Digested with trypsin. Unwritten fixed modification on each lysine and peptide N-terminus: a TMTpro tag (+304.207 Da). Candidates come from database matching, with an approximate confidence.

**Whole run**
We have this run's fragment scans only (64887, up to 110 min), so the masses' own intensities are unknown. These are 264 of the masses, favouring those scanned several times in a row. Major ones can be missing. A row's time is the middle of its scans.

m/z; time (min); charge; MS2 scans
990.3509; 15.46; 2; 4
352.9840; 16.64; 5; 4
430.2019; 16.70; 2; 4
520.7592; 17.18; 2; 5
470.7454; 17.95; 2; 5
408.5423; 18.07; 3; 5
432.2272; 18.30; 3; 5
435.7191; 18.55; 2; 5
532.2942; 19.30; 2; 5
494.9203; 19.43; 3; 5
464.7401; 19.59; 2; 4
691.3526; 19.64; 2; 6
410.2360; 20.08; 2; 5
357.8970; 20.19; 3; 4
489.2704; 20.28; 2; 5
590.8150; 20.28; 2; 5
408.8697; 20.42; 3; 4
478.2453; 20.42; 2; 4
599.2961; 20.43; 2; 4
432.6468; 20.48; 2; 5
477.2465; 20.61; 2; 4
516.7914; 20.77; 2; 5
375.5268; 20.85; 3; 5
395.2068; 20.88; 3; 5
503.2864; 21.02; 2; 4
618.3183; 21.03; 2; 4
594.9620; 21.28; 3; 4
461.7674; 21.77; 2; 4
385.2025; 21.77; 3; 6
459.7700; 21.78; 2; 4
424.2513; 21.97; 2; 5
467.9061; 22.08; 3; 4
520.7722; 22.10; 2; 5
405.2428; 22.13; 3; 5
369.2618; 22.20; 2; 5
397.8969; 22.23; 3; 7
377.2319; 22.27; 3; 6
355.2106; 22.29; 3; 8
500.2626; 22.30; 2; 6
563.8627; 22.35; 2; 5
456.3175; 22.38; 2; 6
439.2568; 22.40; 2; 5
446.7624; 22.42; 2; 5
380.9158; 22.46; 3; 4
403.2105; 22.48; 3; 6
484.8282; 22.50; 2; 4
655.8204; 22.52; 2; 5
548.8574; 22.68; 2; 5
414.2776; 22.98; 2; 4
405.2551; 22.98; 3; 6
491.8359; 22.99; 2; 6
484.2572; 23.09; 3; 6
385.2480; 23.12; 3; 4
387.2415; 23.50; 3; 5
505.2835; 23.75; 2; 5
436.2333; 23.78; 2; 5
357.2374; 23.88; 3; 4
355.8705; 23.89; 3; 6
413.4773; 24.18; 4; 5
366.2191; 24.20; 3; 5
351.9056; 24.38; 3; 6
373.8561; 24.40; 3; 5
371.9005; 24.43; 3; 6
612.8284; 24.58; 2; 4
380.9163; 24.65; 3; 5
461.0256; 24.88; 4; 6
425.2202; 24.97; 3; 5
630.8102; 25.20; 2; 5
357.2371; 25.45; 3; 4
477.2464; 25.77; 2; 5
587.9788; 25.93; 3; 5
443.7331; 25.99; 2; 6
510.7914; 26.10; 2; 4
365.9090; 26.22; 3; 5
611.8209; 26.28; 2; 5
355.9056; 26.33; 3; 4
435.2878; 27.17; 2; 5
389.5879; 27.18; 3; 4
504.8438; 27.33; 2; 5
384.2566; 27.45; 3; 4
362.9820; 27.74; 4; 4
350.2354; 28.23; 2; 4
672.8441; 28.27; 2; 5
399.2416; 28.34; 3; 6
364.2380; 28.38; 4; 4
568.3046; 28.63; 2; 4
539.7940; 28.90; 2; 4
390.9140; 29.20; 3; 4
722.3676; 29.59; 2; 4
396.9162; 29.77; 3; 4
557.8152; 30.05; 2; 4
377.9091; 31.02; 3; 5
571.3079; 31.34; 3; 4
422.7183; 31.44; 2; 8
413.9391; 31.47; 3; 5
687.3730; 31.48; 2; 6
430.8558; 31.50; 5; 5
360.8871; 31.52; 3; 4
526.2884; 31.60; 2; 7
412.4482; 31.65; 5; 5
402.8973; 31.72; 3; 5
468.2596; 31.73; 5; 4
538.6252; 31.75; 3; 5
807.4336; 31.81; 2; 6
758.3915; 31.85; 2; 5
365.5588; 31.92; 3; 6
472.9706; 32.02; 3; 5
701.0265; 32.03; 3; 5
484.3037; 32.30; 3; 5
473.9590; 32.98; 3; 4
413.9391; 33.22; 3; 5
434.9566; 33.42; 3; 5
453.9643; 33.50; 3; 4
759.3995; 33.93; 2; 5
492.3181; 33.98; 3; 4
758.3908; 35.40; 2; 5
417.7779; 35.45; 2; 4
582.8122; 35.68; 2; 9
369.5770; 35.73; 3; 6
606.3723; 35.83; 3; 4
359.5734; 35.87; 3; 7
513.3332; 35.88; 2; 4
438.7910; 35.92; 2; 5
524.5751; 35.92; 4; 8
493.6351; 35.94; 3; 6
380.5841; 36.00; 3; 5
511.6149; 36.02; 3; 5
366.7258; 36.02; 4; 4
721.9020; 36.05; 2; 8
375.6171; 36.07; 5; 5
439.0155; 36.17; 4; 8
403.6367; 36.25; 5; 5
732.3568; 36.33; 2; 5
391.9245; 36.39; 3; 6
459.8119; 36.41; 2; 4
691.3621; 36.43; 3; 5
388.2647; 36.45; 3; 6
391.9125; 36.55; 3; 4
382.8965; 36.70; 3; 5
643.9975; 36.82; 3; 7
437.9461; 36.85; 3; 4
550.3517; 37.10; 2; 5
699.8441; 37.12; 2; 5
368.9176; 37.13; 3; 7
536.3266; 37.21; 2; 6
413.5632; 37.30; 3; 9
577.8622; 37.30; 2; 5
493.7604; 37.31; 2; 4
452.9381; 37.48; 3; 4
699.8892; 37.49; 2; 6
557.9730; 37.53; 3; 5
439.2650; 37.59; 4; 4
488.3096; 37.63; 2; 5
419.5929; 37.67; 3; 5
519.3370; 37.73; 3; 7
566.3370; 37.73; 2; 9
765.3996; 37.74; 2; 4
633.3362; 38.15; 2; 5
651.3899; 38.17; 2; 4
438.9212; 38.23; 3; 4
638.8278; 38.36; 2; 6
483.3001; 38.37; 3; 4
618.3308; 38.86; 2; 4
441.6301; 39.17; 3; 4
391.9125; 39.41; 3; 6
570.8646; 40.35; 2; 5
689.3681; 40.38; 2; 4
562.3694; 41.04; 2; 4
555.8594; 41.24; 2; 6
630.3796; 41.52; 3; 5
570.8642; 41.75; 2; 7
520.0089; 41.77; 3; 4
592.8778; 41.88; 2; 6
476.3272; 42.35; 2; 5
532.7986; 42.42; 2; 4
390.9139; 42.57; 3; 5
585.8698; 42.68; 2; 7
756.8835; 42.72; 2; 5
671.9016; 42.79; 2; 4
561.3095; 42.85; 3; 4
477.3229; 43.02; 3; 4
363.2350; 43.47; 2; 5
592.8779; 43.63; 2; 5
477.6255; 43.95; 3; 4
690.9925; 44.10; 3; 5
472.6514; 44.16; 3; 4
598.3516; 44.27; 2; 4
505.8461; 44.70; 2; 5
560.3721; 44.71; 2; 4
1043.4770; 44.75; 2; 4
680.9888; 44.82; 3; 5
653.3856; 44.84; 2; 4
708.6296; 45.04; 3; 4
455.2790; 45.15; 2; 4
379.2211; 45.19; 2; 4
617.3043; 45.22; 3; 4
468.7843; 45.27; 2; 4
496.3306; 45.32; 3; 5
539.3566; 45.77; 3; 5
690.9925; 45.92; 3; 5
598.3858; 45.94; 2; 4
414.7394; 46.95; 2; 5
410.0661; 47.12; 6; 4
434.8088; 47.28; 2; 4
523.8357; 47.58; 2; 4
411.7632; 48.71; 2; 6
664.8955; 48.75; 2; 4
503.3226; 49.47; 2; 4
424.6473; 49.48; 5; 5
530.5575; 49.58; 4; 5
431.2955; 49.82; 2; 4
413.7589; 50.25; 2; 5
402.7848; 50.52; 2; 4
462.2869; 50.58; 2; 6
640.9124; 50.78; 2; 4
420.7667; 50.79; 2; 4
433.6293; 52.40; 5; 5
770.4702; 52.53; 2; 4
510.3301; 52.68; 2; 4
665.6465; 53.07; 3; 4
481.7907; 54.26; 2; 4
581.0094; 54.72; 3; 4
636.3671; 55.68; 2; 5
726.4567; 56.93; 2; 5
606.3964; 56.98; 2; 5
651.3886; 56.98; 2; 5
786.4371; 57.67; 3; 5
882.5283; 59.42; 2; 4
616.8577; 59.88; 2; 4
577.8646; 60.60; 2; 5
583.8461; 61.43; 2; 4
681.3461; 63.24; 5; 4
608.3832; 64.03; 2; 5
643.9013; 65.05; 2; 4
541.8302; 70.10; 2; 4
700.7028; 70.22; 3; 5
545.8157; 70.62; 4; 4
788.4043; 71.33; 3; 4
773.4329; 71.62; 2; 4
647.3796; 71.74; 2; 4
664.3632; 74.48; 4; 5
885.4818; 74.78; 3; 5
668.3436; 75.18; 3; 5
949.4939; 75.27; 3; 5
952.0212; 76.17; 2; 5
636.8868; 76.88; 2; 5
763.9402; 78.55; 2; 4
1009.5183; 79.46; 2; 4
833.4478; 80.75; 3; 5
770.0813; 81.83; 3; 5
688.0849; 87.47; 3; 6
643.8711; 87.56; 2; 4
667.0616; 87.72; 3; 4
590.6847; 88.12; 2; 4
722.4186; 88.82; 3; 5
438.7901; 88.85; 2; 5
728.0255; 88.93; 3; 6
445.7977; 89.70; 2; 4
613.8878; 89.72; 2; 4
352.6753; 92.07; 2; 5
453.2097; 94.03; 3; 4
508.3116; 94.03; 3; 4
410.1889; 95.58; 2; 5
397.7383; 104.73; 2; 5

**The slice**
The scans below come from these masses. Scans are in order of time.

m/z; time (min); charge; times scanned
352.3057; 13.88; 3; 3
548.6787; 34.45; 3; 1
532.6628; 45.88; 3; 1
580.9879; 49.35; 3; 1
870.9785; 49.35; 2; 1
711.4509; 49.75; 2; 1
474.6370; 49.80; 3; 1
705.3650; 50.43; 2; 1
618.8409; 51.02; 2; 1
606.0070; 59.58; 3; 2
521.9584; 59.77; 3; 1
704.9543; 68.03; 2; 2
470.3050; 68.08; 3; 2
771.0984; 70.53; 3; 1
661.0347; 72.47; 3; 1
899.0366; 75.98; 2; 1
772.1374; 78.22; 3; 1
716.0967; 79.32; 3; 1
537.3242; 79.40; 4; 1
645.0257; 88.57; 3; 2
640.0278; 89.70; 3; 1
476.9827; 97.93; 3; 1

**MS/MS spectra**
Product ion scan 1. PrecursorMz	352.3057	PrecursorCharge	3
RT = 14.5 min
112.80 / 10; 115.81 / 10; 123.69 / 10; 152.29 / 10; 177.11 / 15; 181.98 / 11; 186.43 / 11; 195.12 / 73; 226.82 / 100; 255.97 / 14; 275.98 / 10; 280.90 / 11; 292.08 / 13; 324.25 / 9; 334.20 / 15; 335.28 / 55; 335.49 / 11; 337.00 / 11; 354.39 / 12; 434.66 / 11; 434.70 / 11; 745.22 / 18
Explained peaks: -
Best match: none found

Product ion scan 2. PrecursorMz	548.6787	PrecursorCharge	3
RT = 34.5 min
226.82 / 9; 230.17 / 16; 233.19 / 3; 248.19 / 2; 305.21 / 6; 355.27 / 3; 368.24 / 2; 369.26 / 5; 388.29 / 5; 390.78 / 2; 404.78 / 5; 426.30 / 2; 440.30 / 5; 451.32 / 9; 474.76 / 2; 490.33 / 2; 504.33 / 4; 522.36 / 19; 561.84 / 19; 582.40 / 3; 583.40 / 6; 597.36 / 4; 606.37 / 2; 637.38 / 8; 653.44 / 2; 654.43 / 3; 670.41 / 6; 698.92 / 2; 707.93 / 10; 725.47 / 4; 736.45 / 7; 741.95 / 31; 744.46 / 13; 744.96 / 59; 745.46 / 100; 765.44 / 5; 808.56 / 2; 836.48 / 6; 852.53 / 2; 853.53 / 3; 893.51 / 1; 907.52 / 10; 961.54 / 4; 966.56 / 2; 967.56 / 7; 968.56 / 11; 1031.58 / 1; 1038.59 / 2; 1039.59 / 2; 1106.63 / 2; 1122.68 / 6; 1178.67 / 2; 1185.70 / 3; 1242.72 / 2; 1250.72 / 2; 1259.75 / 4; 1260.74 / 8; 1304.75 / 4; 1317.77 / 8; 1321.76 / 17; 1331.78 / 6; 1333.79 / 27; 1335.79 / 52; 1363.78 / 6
Explained peaks: 451.32: y1+, 522.36: y2+, 637.38: y3+, 765.44: y4+, 836.48: y5+, 907.52: y6+, 369.26: b1++, 808.56: b2+, 404.78: b2++, 440.30: b3++, 504.33: b4++, 1122.68: b5+, 561.84: b5++, 597.36: b6++, 305.21: intact tag
Best match: KAAQDAK
Conf.: 0.99
Runners-up: none close

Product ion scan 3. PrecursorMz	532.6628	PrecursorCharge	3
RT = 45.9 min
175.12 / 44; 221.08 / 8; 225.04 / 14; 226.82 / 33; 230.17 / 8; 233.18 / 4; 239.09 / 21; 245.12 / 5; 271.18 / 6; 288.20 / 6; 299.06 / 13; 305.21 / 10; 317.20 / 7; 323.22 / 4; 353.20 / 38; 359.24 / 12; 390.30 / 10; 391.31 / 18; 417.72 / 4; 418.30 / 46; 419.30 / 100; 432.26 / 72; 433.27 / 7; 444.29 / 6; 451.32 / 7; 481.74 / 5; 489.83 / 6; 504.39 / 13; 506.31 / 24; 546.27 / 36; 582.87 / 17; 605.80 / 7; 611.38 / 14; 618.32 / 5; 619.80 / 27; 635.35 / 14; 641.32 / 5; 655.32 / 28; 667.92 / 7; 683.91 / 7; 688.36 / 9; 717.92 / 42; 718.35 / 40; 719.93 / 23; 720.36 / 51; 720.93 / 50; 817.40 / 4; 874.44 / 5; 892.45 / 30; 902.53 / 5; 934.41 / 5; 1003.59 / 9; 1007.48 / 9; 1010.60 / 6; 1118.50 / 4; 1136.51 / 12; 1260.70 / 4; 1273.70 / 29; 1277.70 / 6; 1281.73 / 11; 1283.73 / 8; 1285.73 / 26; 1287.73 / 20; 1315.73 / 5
Explained peaks: 175.12: y1+, 432.26: y4+, 618.32: y6+, 489.83: b3++, 582.87: b5++, 611.38: b6++, 667.92: b7++, 245.12: y2-NH3+, 305.21: intact tag
Best match: QKIADGLSR
Conf.: 0.85
Runners-up: none close
Another precursor seems to contribute: REDEQEFALR (3+), giving 288.20: y2+, 359.24: y3+, 506.31: y4+, 635.35: y5+, 892.45: y7+, 1007.48: y8+, 1136.51: y9+

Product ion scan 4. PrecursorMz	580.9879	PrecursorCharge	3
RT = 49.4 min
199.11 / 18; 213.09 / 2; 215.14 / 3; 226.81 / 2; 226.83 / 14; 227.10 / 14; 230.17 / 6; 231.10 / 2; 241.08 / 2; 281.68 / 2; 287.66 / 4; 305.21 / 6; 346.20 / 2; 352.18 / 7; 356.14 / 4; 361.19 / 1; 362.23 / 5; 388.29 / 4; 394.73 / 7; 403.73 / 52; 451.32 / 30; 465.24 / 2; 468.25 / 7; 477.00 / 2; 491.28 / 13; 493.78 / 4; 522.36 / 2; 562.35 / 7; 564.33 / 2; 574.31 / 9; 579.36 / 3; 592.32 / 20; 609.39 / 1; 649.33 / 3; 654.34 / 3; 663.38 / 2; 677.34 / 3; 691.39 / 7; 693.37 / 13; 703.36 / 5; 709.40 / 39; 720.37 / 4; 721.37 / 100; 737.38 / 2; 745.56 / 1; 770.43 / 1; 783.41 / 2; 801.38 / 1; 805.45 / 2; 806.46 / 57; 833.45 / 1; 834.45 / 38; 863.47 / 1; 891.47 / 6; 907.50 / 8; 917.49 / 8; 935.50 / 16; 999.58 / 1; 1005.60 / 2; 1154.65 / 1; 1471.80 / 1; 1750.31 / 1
Explained peaks: 451.32: y1+, 709.40: y3+, 806.46: y4+, 403.73: y4++, 907.50: y5+, 362.23: b1+, 491.28: b2+, 592.32: b3+, 721.37: b4+, 834.45: b5+, 935.50: b6+, 562.35: y2-H2O+, 281.68: y2-H2O++, 691.39: y3-H2O+, 346.20: y3-H2O++, 394.73: y4-H2O++, 574.31: b3-H2O+, 703.36: b4-H2O+, 917.49: b6-H2O+, 564.33: a3+, 693.37: a4+, 199.11: int(TP), 213.09: int(ET-H2O), 215.14: int(LT), 227.10: int(PE), 231.10: int(ET), 356.14: int(PEE), 305.21: intact tag
Best match: GETQ[Deamidated]LTPEEK
Conf.: 0.99
Runners-up: none close

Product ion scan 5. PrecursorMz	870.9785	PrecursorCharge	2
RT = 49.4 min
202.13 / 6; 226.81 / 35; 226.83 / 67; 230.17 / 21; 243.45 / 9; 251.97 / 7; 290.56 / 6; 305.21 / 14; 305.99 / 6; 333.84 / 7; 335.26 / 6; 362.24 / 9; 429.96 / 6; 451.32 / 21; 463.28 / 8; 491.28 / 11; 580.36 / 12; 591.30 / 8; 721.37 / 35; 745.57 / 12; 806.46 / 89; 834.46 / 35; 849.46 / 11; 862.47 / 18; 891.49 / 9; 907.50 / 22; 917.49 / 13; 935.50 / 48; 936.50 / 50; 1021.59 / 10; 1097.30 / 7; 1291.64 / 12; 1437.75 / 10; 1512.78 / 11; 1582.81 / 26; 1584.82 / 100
Same neutral mass as scan 4, in a different charge state and at about the same time. Shared peaks include scan 4's b1+, b2+, b4+, b5+, b6+, y1+, y4+ and y5+.
Explained peaks: 451.32: y1+, 580.36: y2+, 806.46: y4+, 907.50: y5+, 362.24: b1+, 491.28: b2+, 721.37: b4+, 834.46: b5+, 935.50: b6+, 917.49: b6-H2O+, 463.28: a2+, 862.47: parent-NH3++, 305.21: intact tag, 936.50: b6+ isotope
Best match: GETQ[Deamidated]LTPEEK
Conf.: 0.98
Runners-up: none close

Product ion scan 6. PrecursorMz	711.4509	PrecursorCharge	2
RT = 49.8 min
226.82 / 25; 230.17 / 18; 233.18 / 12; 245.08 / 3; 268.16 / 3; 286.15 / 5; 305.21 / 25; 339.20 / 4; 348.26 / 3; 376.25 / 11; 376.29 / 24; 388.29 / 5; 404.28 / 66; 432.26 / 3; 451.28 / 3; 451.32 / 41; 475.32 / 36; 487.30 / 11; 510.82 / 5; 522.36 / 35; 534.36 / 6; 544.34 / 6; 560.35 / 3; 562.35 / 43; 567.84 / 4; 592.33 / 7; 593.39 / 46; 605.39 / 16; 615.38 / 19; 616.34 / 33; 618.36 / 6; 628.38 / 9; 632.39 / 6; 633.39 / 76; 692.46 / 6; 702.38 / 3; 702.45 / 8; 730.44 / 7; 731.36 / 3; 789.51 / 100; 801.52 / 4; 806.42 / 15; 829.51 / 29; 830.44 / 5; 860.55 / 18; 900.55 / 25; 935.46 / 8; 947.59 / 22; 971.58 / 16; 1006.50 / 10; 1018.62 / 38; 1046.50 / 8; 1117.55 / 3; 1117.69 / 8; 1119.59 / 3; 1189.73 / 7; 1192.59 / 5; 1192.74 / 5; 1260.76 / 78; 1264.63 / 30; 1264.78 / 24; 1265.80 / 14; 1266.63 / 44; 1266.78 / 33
Explained peaks: 451.32: y1+, 522.36: y2+, 593.39: y3+, 692.46: y4+, 789.51: y5+, 860.55: y6+, 947.59: y7+, 1018.62: y8+, 404.28: b1+, 475.32: b2+, 562.35: b3+, 633.39: b4+, 730.44: b5+, 829.51: b6+, 900.55: b7+, 971.58: b8+, 544.34: b3-H2O+, 615.38: b4-H2O+, 376.29: a1+, 534.36: a3+, 605.39: a4+, 801.52: a6+, 702.45: parent-H2O++, 268.16: int(APV), 339.20: int(APVA), 305.21: intact tag
Best match: VASAPVAAK
Conf.: 0.99
Runners-up: none close
Another precursor seems to contribute: ASEVDEALQR (2+), giving 487.30: y4+, 592.33: b3+, 616.34: y5+, 731.36: y6+, 806.42: b5+, 830.44: y7+, 935.46: b6+, 1006.50: b7+, 1046.50: y9+, 1119.59: b8+

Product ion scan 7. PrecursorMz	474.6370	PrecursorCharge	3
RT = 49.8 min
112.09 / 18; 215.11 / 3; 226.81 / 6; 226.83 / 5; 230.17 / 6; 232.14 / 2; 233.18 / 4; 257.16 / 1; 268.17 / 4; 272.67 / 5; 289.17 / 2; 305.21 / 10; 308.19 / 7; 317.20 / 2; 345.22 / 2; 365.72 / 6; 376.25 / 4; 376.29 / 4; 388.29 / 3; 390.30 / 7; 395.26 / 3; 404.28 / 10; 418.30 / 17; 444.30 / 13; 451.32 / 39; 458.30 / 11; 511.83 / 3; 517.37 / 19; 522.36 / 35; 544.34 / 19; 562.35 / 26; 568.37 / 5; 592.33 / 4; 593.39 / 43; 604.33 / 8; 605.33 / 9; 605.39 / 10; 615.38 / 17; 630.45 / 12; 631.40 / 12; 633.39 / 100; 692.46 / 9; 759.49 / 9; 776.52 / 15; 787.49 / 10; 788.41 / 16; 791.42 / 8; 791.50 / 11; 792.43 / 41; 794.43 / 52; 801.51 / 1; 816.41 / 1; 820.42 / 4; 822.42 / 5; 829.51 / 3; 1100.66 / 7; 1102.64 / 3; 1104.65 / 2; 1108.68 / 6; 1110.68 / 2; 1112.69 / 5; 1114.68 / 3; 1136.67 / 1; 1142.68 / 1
The same neutral mass as scan 6, at another charge and at about the same time. Recurring here: that scan's b1+, b3+, b4+, b6+, y1+, y2+, y3+ and y4+.
Explained peaks: 451.32: y1+, 522.36: y2+, 593.39: y3+, 692.46: y4+, 395.26: y5++, 404.28: b1+, 562.35: b3+, 633.39: b4+, 829.51: b6+, 544.34: b3-H2O+, 615.38: b4-H2O+, 376.29: a1+, 605.39: a4+, 801.51: a6+, 268.17: int(APV), 305.21: intact tag
Best match: VASAPVAAK
Conf.: 0.99
Runners-up: none close

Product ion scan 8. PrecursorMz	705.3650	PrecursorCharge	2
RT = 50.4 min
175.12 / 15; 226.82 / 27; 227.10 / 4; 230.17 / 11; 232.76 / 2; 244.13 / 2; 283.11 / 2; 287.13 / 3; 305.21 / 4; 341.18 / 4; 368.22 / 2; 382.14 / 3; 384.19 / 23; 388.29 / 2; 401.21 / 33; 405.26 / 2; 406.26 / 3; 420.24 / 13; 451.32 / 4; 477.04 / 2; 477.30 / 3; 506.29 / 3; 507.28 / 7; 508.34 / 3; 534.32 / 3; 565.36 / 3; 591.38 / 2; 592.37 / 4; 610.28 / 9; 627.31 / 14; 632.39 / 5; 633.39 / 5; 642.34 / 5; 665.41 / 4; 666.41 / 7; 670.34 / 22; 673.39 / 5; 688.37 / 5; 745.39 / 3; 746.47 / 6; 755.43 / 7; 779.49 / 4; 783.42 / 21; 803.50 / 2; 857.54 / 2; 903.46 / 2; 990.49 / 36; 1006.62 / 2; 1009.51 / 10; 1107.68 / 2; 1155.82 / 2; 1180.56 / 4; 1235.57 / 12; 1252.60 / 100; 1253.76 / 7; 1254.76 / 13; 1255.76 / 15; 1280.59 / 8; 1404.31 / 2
Explained peaks: 175.12: y1+, 401.21: y3+, 627.31: y5+, 903.46: y7+, 990.49: y8+, 420.24: b1+, 507.28: b2+, 670.34: b3+, 783.42: b4+, 1009.51: b6+, 287.13: y2-NH3+, 384.19: y3-NH3+, 610.28: y5-NH3+, 642.34: a3+, 755.43: a4+, 227.10: int(PE), 305.21: intact tag
Best match: DSYIPEPER
Conf.: 0.99
Runners-up: none close

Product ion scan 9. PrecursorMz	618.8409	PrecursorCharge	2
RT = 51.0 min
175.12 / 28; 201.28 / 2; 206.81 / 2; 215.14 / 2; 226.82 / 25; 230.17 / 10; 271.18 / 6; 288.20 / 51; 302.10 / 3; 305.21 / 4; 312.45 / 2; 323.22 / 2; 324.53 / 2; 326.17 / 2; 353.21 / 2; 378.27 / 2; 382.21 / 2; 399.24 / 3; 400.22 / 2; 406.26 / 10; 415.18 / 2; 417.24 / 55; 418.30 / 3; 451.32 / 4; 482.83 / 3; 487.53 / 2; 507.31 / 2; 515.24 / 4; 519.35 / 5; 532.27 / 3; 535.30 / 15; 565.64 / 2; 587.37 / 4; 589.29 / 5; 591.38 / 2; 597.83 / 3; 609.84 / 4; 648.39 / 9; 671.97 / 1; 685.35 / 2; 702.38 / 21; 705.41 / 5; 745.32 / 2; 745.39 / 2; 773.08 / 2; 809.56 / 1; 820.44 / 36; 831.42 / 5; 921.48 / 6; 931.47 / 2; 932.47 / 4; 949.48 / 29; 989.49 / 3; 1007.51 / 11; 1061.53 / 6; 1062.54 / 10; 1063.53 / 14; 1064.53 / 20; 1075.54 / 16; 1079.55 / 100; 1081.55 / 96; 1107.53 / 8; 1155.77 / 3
Explained peaks: 175.12: y1+, 288.20: y2+, 417.24: y3+, 532.27: y4+, 589.29: y5+, 702.38: y6+, 831.42: y7+, 406.26: b1+, 535.30: b2+, 648.39: b3+, 705.41: b4+, 820.44: b5+, 949.48: b6+, 271.18: y2-NH3+, 399.24: y3-H2O+, 400.22: y3-NH3+, 515.24: y4-NH3+, 685.35: y6-NH3+, 931.47: b6-H2O+, 378.27: a1+, 507.31: a2+, 921.48: a6+, 609.84: parent-H2O++, 302.10: int(GDE), 415.18: int(ELGD), 305.21: intact tag
Best match: TELGDELR
Conf.: 0.99
Runners-up: none close

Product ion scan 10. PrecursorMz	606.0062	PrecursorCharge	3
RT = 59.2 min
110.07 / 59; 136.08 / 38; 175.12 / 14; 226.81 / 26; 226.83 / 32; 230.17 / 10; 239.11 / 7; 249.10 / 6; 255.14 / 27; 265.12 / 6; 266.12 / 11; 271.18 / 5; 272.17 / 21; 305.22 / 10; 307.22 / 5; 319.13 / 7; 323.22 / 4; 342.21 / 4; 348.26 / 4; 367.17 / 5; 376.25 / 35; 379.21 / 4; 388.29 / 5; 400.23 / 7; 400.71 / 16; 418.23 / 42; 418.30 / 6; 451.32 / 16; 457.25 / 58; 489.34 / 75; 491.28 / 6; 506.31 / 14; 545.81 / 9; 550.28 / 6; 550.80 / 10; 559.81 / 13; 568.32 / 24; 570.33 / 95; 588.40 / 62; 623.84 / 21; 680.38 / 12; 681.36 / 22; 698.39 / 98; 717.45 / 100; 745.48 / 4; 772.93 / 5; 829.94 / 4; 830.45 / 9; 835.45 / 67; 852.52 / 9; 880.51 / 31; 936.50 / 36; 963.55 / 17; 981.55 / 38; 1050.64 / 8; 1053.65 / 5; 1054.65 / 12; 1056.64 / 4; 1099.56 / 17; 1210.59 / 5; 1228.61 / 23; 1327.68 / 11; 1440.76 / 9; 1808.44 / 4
Explained peaks: 175.12: y1+, 272.17: y2+, 400.23: y3+, 457.25: y4+, 570.33: y5+, 698.39: y6+, 835.45: y7+, 418.23: y7++, 936.50: y8+, 1099.56: y9+, 550.28: y9++, 1228.61: y10+, 1327.68: y11+, 1440.76: y12+, 376.25: b1+, 489.34: b2+, 588.40: b3+, 717.45: b4+, 880.51: b5+, 981.55: b6+, 559.81: b7++, 623.84: b8++, 680.38: b9++, 772.93: b11++, 255.14: y2-NH3+, 681.36: y6-NH3+, 1210.59: y10-H2O+, 963.55: b6-H2O+, 550.80: b7-H2O++, 348.26: a1+, 852.52: a5+, 239.11: int(TH), 265.12: int(YT), 266.12: int(HQ), 367.17: int(THQ), 379.21: int(HQL), 110.07: immonium H, 136.08: immonium Y, 305.22: intact tag
Best match: ALVEYTHQLGQPR
Conf.: 0.99
Runners-up: none close

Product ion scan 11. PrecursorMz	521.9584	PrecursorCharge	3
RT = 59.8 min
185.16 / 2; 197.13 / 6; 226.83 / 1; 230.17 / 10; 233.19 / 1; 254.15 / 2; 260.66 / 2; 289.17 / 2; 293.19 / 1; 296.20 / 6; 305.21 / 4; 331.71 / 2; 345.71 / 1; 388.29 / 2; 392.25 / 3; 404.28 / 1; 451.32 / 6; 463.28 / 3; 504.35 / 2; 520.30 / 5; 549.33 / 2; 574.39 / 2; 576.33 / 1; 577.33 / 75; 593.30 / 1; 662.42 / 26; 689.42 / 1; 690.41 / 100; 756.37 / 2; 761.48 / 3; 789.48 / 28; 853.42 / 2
Explained peaks: 593.30: y5+, 756.37: y6+, 853.42: y7+, 404.28: b1+, 574.39: b3+, 305.21: intact tag
Best match: VLGHPYGFVDR
Conf.: 0.90
Runners-up: none close

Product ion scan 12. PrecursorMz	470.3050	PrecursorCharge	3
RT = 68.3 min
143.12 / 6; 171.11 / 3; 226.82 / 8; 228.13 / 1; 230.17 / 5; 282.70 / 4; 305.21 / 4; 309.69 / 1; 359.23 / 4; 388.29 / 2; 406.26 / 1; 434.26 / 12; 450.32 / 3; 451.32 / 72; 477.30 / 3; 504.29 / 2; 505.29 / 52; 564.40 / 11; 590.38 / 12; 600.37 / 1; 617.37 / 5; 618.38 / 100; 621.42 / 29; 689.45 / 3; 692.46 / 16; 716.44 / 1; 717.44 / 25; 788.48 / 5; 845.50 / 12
Explained peaks: 451.32: y1+, 564.40: y2+, 282.70: y2++, 621.42: y3+, 692.46: y4+, 434.26: b1+, 505.29: b2+, 618.38: b3+, 717.44: b4+, 788.48: b5+, 845.50: b6+, 600.37: b3-H2O+, 406.26: a1+, 477.30: a2+, 590.38: a3+, 689.45: a4+, 143.12: int(VA-CO), 171.11: int(VA), 228.13: int(VAG), 305.21: intact tag
Best match: EALVAGLK
Conf.: 0.99
Runners-up: none close

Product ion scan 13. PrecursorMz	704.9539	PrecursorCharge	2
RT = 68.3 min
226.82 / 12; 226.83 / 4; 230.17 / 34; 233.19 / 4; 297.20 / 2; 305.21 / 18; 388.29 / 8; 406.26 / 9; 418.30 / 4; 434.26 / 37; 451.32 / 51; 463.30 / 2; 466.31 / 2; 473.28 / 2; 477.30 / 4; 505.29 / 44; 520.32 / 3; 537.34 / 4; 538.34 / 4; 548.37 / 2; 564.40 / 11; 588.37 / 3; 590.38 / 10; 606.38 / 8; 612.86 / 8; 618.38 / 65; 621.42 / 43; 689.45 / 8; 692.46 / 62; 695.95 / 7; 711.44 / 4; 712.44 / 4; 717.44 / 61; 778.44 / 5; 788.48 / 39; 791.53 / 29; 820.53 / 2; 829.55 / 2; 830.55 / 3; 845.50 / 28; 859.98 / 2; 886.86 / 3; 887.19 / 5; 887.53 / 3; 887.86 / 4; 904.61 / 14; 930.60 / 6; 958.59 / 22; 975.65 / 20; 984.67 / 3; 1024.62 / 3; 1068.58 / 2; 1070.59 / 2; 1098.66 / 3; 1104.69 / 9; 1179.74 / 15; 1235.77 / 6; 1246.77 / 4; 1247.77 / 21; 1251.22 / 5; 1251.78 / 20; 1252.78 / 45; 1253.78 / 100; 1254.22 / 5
Same neutral mass as scan 12, at another charge and at about the same time. Shared peaks include that scan's b3+, b4+, b5+, b6+, y1+, y2+, y3+ and y4+.
Explained peaks: 451.32: y1+, 564.40: y2+, 621.42: y3+, 692.46: y4+, 791.53: y5+, 904.61: y6+, 975.65: y7+, 434.26: b1+, 505.29: b2+, 618.38: b3+, 717.44: b4+, 788.48: b5+, 845.50: b6+, 958.59: b7+, 406.26: a1+, 477.30: a2+, 590.38: a3+, 689.45: a4+, 930.60: a7+, 695.95: parent-H2O++, 305.21: intact tag
Best match: EALVAGLK
Conf.: 0.99
Runners-up: none close

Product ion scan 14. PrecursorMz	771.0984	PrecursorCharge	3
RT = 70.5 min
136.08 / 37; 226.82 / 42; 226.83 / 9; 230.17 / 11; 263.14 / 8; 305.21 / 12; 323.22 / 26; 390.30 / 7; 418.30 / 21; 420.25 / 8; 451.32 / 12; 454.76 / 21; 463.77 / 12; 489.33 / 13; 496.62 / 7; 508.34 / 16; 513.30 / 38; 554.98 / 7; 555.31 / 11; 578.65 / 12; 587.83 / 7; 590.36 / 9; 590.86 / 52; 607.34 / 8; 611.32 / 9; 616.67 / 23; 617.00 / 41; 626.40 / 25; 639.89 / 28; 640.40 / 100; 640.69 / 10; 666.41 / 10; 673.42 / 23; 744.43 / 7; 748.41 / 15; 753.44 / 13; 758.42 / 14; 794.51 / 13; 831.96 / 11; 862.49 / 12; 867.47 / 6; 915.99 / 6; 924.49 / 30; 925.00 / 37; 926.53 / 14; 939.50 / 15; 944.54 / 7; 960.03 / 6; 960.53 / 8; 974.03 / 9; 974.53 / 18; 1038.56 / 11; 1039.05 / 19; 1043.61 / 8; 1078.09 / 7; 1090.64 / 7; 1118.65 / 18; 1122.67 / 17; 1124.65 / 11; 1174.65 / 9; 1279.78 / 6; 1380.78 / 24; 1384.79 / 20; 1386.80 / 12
Explained peaks: 451.32: y1+, 508.34: y2+, 666.41: y4+, 753.44: y5+, 939.50: y7+, 418.30: b1+, 489.33: b2+, 673.42: b4+, 944.54: b7+, 1043.61: b8+, 1174.65: b9+, 926.53: b7-H2O+, 390.30: a1+, 305.21: intact tag
Best match: IAPSPSSVMVVGESGTGK
Conf.: 0.99
Runners-up: none close

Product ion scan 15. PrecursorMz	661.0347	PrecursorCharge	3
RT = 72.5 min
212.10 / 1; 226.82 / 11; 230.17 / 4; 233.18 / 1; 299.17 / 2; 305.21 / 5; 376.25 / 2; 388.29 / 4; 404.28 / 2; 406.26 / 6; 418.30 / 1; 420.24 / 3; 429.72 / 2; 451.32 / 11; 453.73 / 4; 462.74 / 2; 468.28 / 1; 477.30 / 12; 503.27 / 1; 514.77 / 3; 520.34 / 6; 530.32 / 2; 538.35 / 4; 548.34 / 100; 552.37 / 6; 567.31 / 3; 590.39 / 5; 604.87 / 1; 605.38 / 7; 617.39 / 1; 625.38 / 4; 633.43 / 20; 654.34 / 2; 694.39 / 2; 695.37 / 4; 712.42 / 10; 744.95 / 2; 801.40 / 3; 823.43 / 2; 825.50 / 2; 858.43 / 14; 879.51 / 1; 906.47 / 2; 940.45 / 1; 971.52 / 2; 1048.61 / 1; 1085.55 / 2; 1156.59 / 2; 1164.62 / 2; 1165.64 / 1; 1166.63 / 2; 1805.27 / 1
Explained peaks: 451.32: y1+, 538.35: y2+, 625.38: y3+, 712.42: y4+, 825.50: y5+, 468.28: b1+, 654.34: b3+, 801.40: b4+, 858.43: b5+, 971.52: b6+, 1085.55: b8+, 1156.59: b9+, 520.34: y2-H2O+, 879.51: y6-NH3+, 299.17: int(IGGA), 305.21: intact tag
Best match: YEGFGIGGAISSSK
Conf.: 0.99
Runners-up: none close

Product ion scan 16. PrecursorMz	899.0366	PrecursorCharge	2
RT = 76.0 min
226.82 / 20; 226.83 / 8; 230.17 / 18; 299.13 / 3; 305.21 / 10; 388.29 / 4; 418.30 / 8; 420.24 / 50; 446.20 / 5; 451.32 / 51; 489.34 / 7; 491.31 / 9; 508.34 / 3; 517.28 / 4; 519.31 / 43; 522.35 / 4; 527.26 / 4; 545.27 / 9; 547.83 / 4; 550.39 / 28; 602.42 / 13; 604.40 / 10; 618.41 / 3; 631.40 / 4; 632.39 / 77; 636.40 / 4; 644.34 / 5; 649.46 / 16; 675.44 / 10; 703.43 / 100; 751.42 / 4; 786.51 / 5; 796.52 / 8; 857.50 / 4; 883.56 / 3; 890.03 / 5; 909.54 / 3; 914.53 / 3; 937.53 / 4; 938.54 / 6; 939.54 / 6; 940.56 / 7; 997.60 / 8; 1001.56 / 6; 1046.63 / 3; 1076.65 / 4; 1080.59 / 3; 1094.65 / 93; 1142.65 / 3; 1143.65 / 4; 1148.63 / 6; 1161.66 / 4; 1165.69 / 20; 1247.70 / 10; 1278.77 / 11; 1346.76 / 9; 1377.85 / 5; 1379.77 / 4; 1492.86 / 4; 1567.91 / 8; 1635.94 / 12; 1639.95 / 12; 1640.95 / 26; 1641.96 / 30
Explained peaks: 451.32: y1+, 550.39: y2+, 649.46: y3+, 796.52: y4+, 883.56: y5+, 997.60: y7+, 1094.65: y8+, 547.83: y8++, 1165.69: y9+, 1278.77: y10+, 1377.85: y11+, 420.24: b1+, 519.31: b2+, 632.39: b3+, 703.43: b4+, 857.50: b6+, 914.53: b7+, 1001.56: b8+, 1148.63: b9+, 1247.70: b10+, 1346.76: b11+, 1076.65: y8-H2O+, 491.31: a2+, 604.40: a3+, 675.44: a4+, 890.03: parent-H2O++, 299.13: int(PGGS), 446.20: int(PGGSF), 545.27: int(PGGSFV), 305.21: intact tag
Best match: DVLAPGGSFVVK
Conf.: 0.90
Runners-up: none close

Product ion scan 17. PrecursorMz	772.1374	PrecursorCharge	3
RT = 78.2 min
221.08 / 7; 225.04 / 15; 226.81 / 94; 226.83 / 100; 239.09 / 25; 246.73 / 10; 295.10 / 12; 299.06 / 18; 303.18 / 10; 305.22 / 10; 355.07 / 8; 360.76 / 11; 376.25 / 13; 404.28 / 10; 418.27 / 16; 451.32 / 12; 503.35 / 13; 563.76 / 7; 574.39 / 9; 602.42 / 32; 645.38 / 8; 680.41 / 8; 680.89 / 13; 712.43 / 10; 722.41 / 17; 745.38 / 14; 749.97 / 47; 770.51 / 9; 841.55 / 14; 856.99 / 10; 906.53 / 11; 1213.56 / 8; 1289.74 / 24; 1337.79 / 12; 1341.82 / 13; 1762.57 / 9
Explained peaks: 360.76: y3++, 418.27: y4++, 1289.74: y8+, 645.38: y8++, 680.89: y9++, 856.99: y13++, 906.53: y14++, 404.28: b1+, 503.35: b2+, 602.42: b3+, 770.51: b5+, 841.55: b6+, 305.22: intact tag
Best match: VVVPAAIAPEIN[Deamidated]DKIR
Conf.: 0.95
Runners-up: none close

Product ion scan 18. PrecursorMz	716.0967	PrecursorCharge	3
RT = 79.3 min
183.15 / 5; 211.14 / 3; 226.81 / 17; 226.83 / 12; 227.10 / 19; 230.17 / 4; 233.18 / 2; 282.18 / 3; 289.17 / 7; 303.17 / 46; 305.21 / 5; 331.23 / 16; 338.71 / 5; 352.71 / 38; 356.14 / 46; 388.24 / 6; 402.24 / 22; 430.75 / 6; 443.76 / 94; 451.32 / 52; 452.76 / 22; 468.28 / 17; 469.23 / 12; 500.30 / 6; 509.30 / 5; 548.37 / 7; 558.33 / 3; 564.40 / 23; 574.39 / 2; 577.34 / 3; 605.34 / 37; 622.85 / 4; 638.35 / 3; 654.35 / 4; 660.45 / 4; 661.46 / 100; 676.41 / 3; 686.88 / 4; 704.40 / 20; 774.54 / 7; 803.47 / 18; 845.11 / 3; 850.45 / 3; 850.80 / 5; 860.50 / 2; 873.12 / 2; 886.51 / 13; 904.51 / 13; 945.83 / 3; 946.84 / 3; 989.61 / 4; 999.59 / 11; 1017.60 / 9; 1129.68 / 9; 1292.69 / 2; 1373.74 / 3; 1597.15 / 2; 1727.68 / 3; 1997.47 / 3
Explained peaks: 451.32: y1+, 564.40: y2+, 661.46: y3+, 331.23: y3++, 774.54: y4+, 1129.68: y7+, 468.28: b1+, 605.34: b2+, 303.17: b2++, 704.40: b3+, 352.71: b3++, 803.47: b4+, 402.24: b4++, 904.51: b5+, 452.76: b5++, 1017.60: b6+, 509.30: b6++, 686.88: b9++, 886.51: b5-H2O+, 443.76: b5-H2O++, 999.59: b6-H2O+, 500.30: b6-H2O++, 577.34: a2+, 676.41: a3+, 989.61: a6+, 183.15: int(LP-CO), 211.14: int(LP), 227.10: int(PE), 356.14: int(PEE), 469.23: int(LPEE), 305.21: intact tag
Best match: YHVVTLPEELPLK
Conf.: 0.99
Runners-up: none close

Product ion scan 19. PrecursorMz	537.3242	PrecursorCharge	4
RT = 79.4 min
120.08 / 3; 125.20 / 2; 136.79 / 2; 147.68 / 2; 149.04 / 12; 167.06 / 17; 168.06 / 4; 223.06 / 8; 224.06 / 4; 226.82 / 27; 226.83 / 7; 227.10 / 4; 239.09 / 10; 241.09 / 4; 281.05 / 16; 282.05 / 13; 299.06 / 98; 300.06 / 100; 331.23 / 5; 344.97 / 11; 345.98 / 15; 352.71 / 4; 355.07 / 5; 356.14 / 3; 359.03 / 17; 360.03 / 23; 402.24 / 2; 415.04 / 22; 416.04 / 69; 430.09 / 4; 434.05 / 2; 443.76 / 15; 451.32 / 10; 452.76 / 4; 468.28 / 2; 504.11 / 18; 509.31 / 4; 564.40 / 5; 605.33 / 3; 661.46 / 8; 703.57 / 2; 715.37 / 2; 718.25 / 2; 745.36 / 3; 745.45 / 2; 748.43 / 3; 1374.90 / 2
Same neutral mass as scan 18, in a different charge state and at about the same time. Recurring here: that scan's b3++, b4++, b5++, b6++, y1+, y2+, y3+ and y3++.
Explained peaks: 451.32: y1+, 564.40: y2+, 661.46: y3+, 331.23: y3++, 468.28: b1+, 605.33: b2+, 352.71: b3++, 402.24: b4++, 452.76: b5++, 509.31: b6++, 443.76: b5-H2O++
Best match: YHVVTLPEELPLK
Conf.: 0.90
Runners-up: none close

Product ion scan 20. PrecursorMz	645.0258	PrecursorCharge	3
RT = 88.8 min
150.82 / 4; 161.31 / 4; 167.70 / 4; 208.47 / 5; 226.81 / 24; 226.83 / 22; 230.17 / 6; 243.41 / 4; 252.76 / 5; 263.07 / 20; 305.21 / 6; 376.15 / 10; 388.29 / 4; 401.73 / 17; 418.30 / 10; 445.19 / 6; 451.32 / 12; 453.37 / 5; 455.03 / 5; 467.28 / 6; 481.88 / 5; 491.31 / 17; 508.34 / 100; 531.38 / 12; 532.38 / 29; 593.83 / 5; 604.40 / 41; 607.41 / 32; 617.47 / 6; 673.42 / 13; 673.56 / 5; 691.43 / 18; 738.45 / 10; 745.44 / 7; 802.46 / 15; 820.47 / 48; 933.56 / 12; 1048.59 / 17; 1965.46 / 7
Explained peaks: 451.32: y1+, 508.34: y2+, 607.41: y3+, 738.45: y4+, 491.31: b2+, 604.40: b3+, 691.43: b4+, 820.47: b5+, 933.56: b6+, 1048.59: b7+, 673.42: b4-H2O+, 802.46: b5-H2O+, 263.07: int(DM[Oxidation]), 376.15: int(LDM[Oxidation]), 445.19: int(SELD), 305.21: intact tag
Best match: SVLSELDM[Oxidation]MVGK
Conf.: 0.95
Runners-up: none close

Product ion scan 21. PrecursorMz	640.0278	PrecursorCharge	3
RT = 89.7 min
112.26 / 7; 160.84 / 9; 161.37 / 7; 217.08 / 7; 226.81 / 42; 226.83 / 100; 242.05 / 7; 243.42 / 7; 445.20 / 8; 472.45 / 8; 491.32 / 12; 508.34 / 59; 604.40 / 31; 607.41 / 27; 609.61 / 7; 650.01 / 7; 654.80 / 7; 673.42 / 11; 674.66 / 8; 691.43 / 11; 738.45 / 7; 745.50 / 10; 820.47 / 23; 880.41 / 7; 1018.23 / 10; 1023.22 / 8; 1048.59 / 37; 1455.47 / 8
Explained peaks: 508.34: y2+, 607.41: y3+, 738.45: y4+, 491.32: b2+, 604.40: b3+, 691.43: b4+, 820.47: b5+, 1048.59: b7+, 673.42: b4-H2O+, 217.08: int(SE), 445.20: int(SELD)
Best match: SVLSELDMMVGK as its M+1 isotope
Conf.: 0.99
Runners-up: none close

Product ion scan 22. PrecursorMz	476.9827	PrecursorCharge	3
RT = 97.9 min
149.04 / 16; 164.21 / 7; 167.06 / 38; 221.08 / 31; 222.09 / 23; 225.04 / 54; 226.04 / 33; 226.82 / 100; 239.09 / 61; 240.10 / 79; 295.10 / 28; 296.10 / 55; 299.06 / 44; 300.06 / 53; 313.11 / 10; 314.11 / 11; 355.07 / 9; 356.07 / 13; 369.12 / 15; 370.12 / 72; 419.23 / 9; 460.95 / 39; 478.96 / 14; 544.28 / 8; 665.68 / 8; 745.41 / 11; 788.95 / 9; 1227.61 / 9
Explained peaks: -
Best match: none found

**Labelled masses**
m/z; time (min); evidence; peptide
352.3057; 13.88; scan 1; unlabelled
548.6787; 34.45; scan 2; KAAQDAK
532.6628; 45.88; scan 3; QKIADGLSR
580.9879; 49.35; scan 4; GETQ[Deamidated]LTPEEK
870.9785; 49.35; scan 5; GETQ[Deamidated]LTPEEK
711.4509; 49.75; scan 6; VASAPVAAK
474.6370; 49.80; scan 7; VASAPVAAK
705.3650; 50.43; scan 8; DSYIPEPER
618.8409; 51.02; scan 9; TELGDELR
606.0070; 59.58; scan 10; ALVEYTHQLGQPR
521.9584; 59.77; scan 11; VLGHPYGFVDR
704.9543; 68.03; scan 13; EALVAGLK
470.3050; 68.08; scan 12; EALVAGLK
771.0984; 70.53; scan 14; IAPSPSSVMVVGESGTGK
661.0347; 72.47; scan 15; YEGFGIGGAISSSK
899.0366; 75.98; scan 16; DVLAPGGSFVVK
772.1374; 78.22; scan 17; VVVPAAIAPEIN[Deamidated]DKIR
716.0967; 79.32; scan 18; YHVVTLPEELPLK
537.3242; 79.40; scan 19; YHVVTLPEELPLK
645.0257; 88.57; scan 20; SVLSELDM[Oxidation]MVGK
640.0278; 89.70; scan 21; SVLSELDMMVGK as its M+1 isotope
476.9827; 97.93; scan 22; unlabelled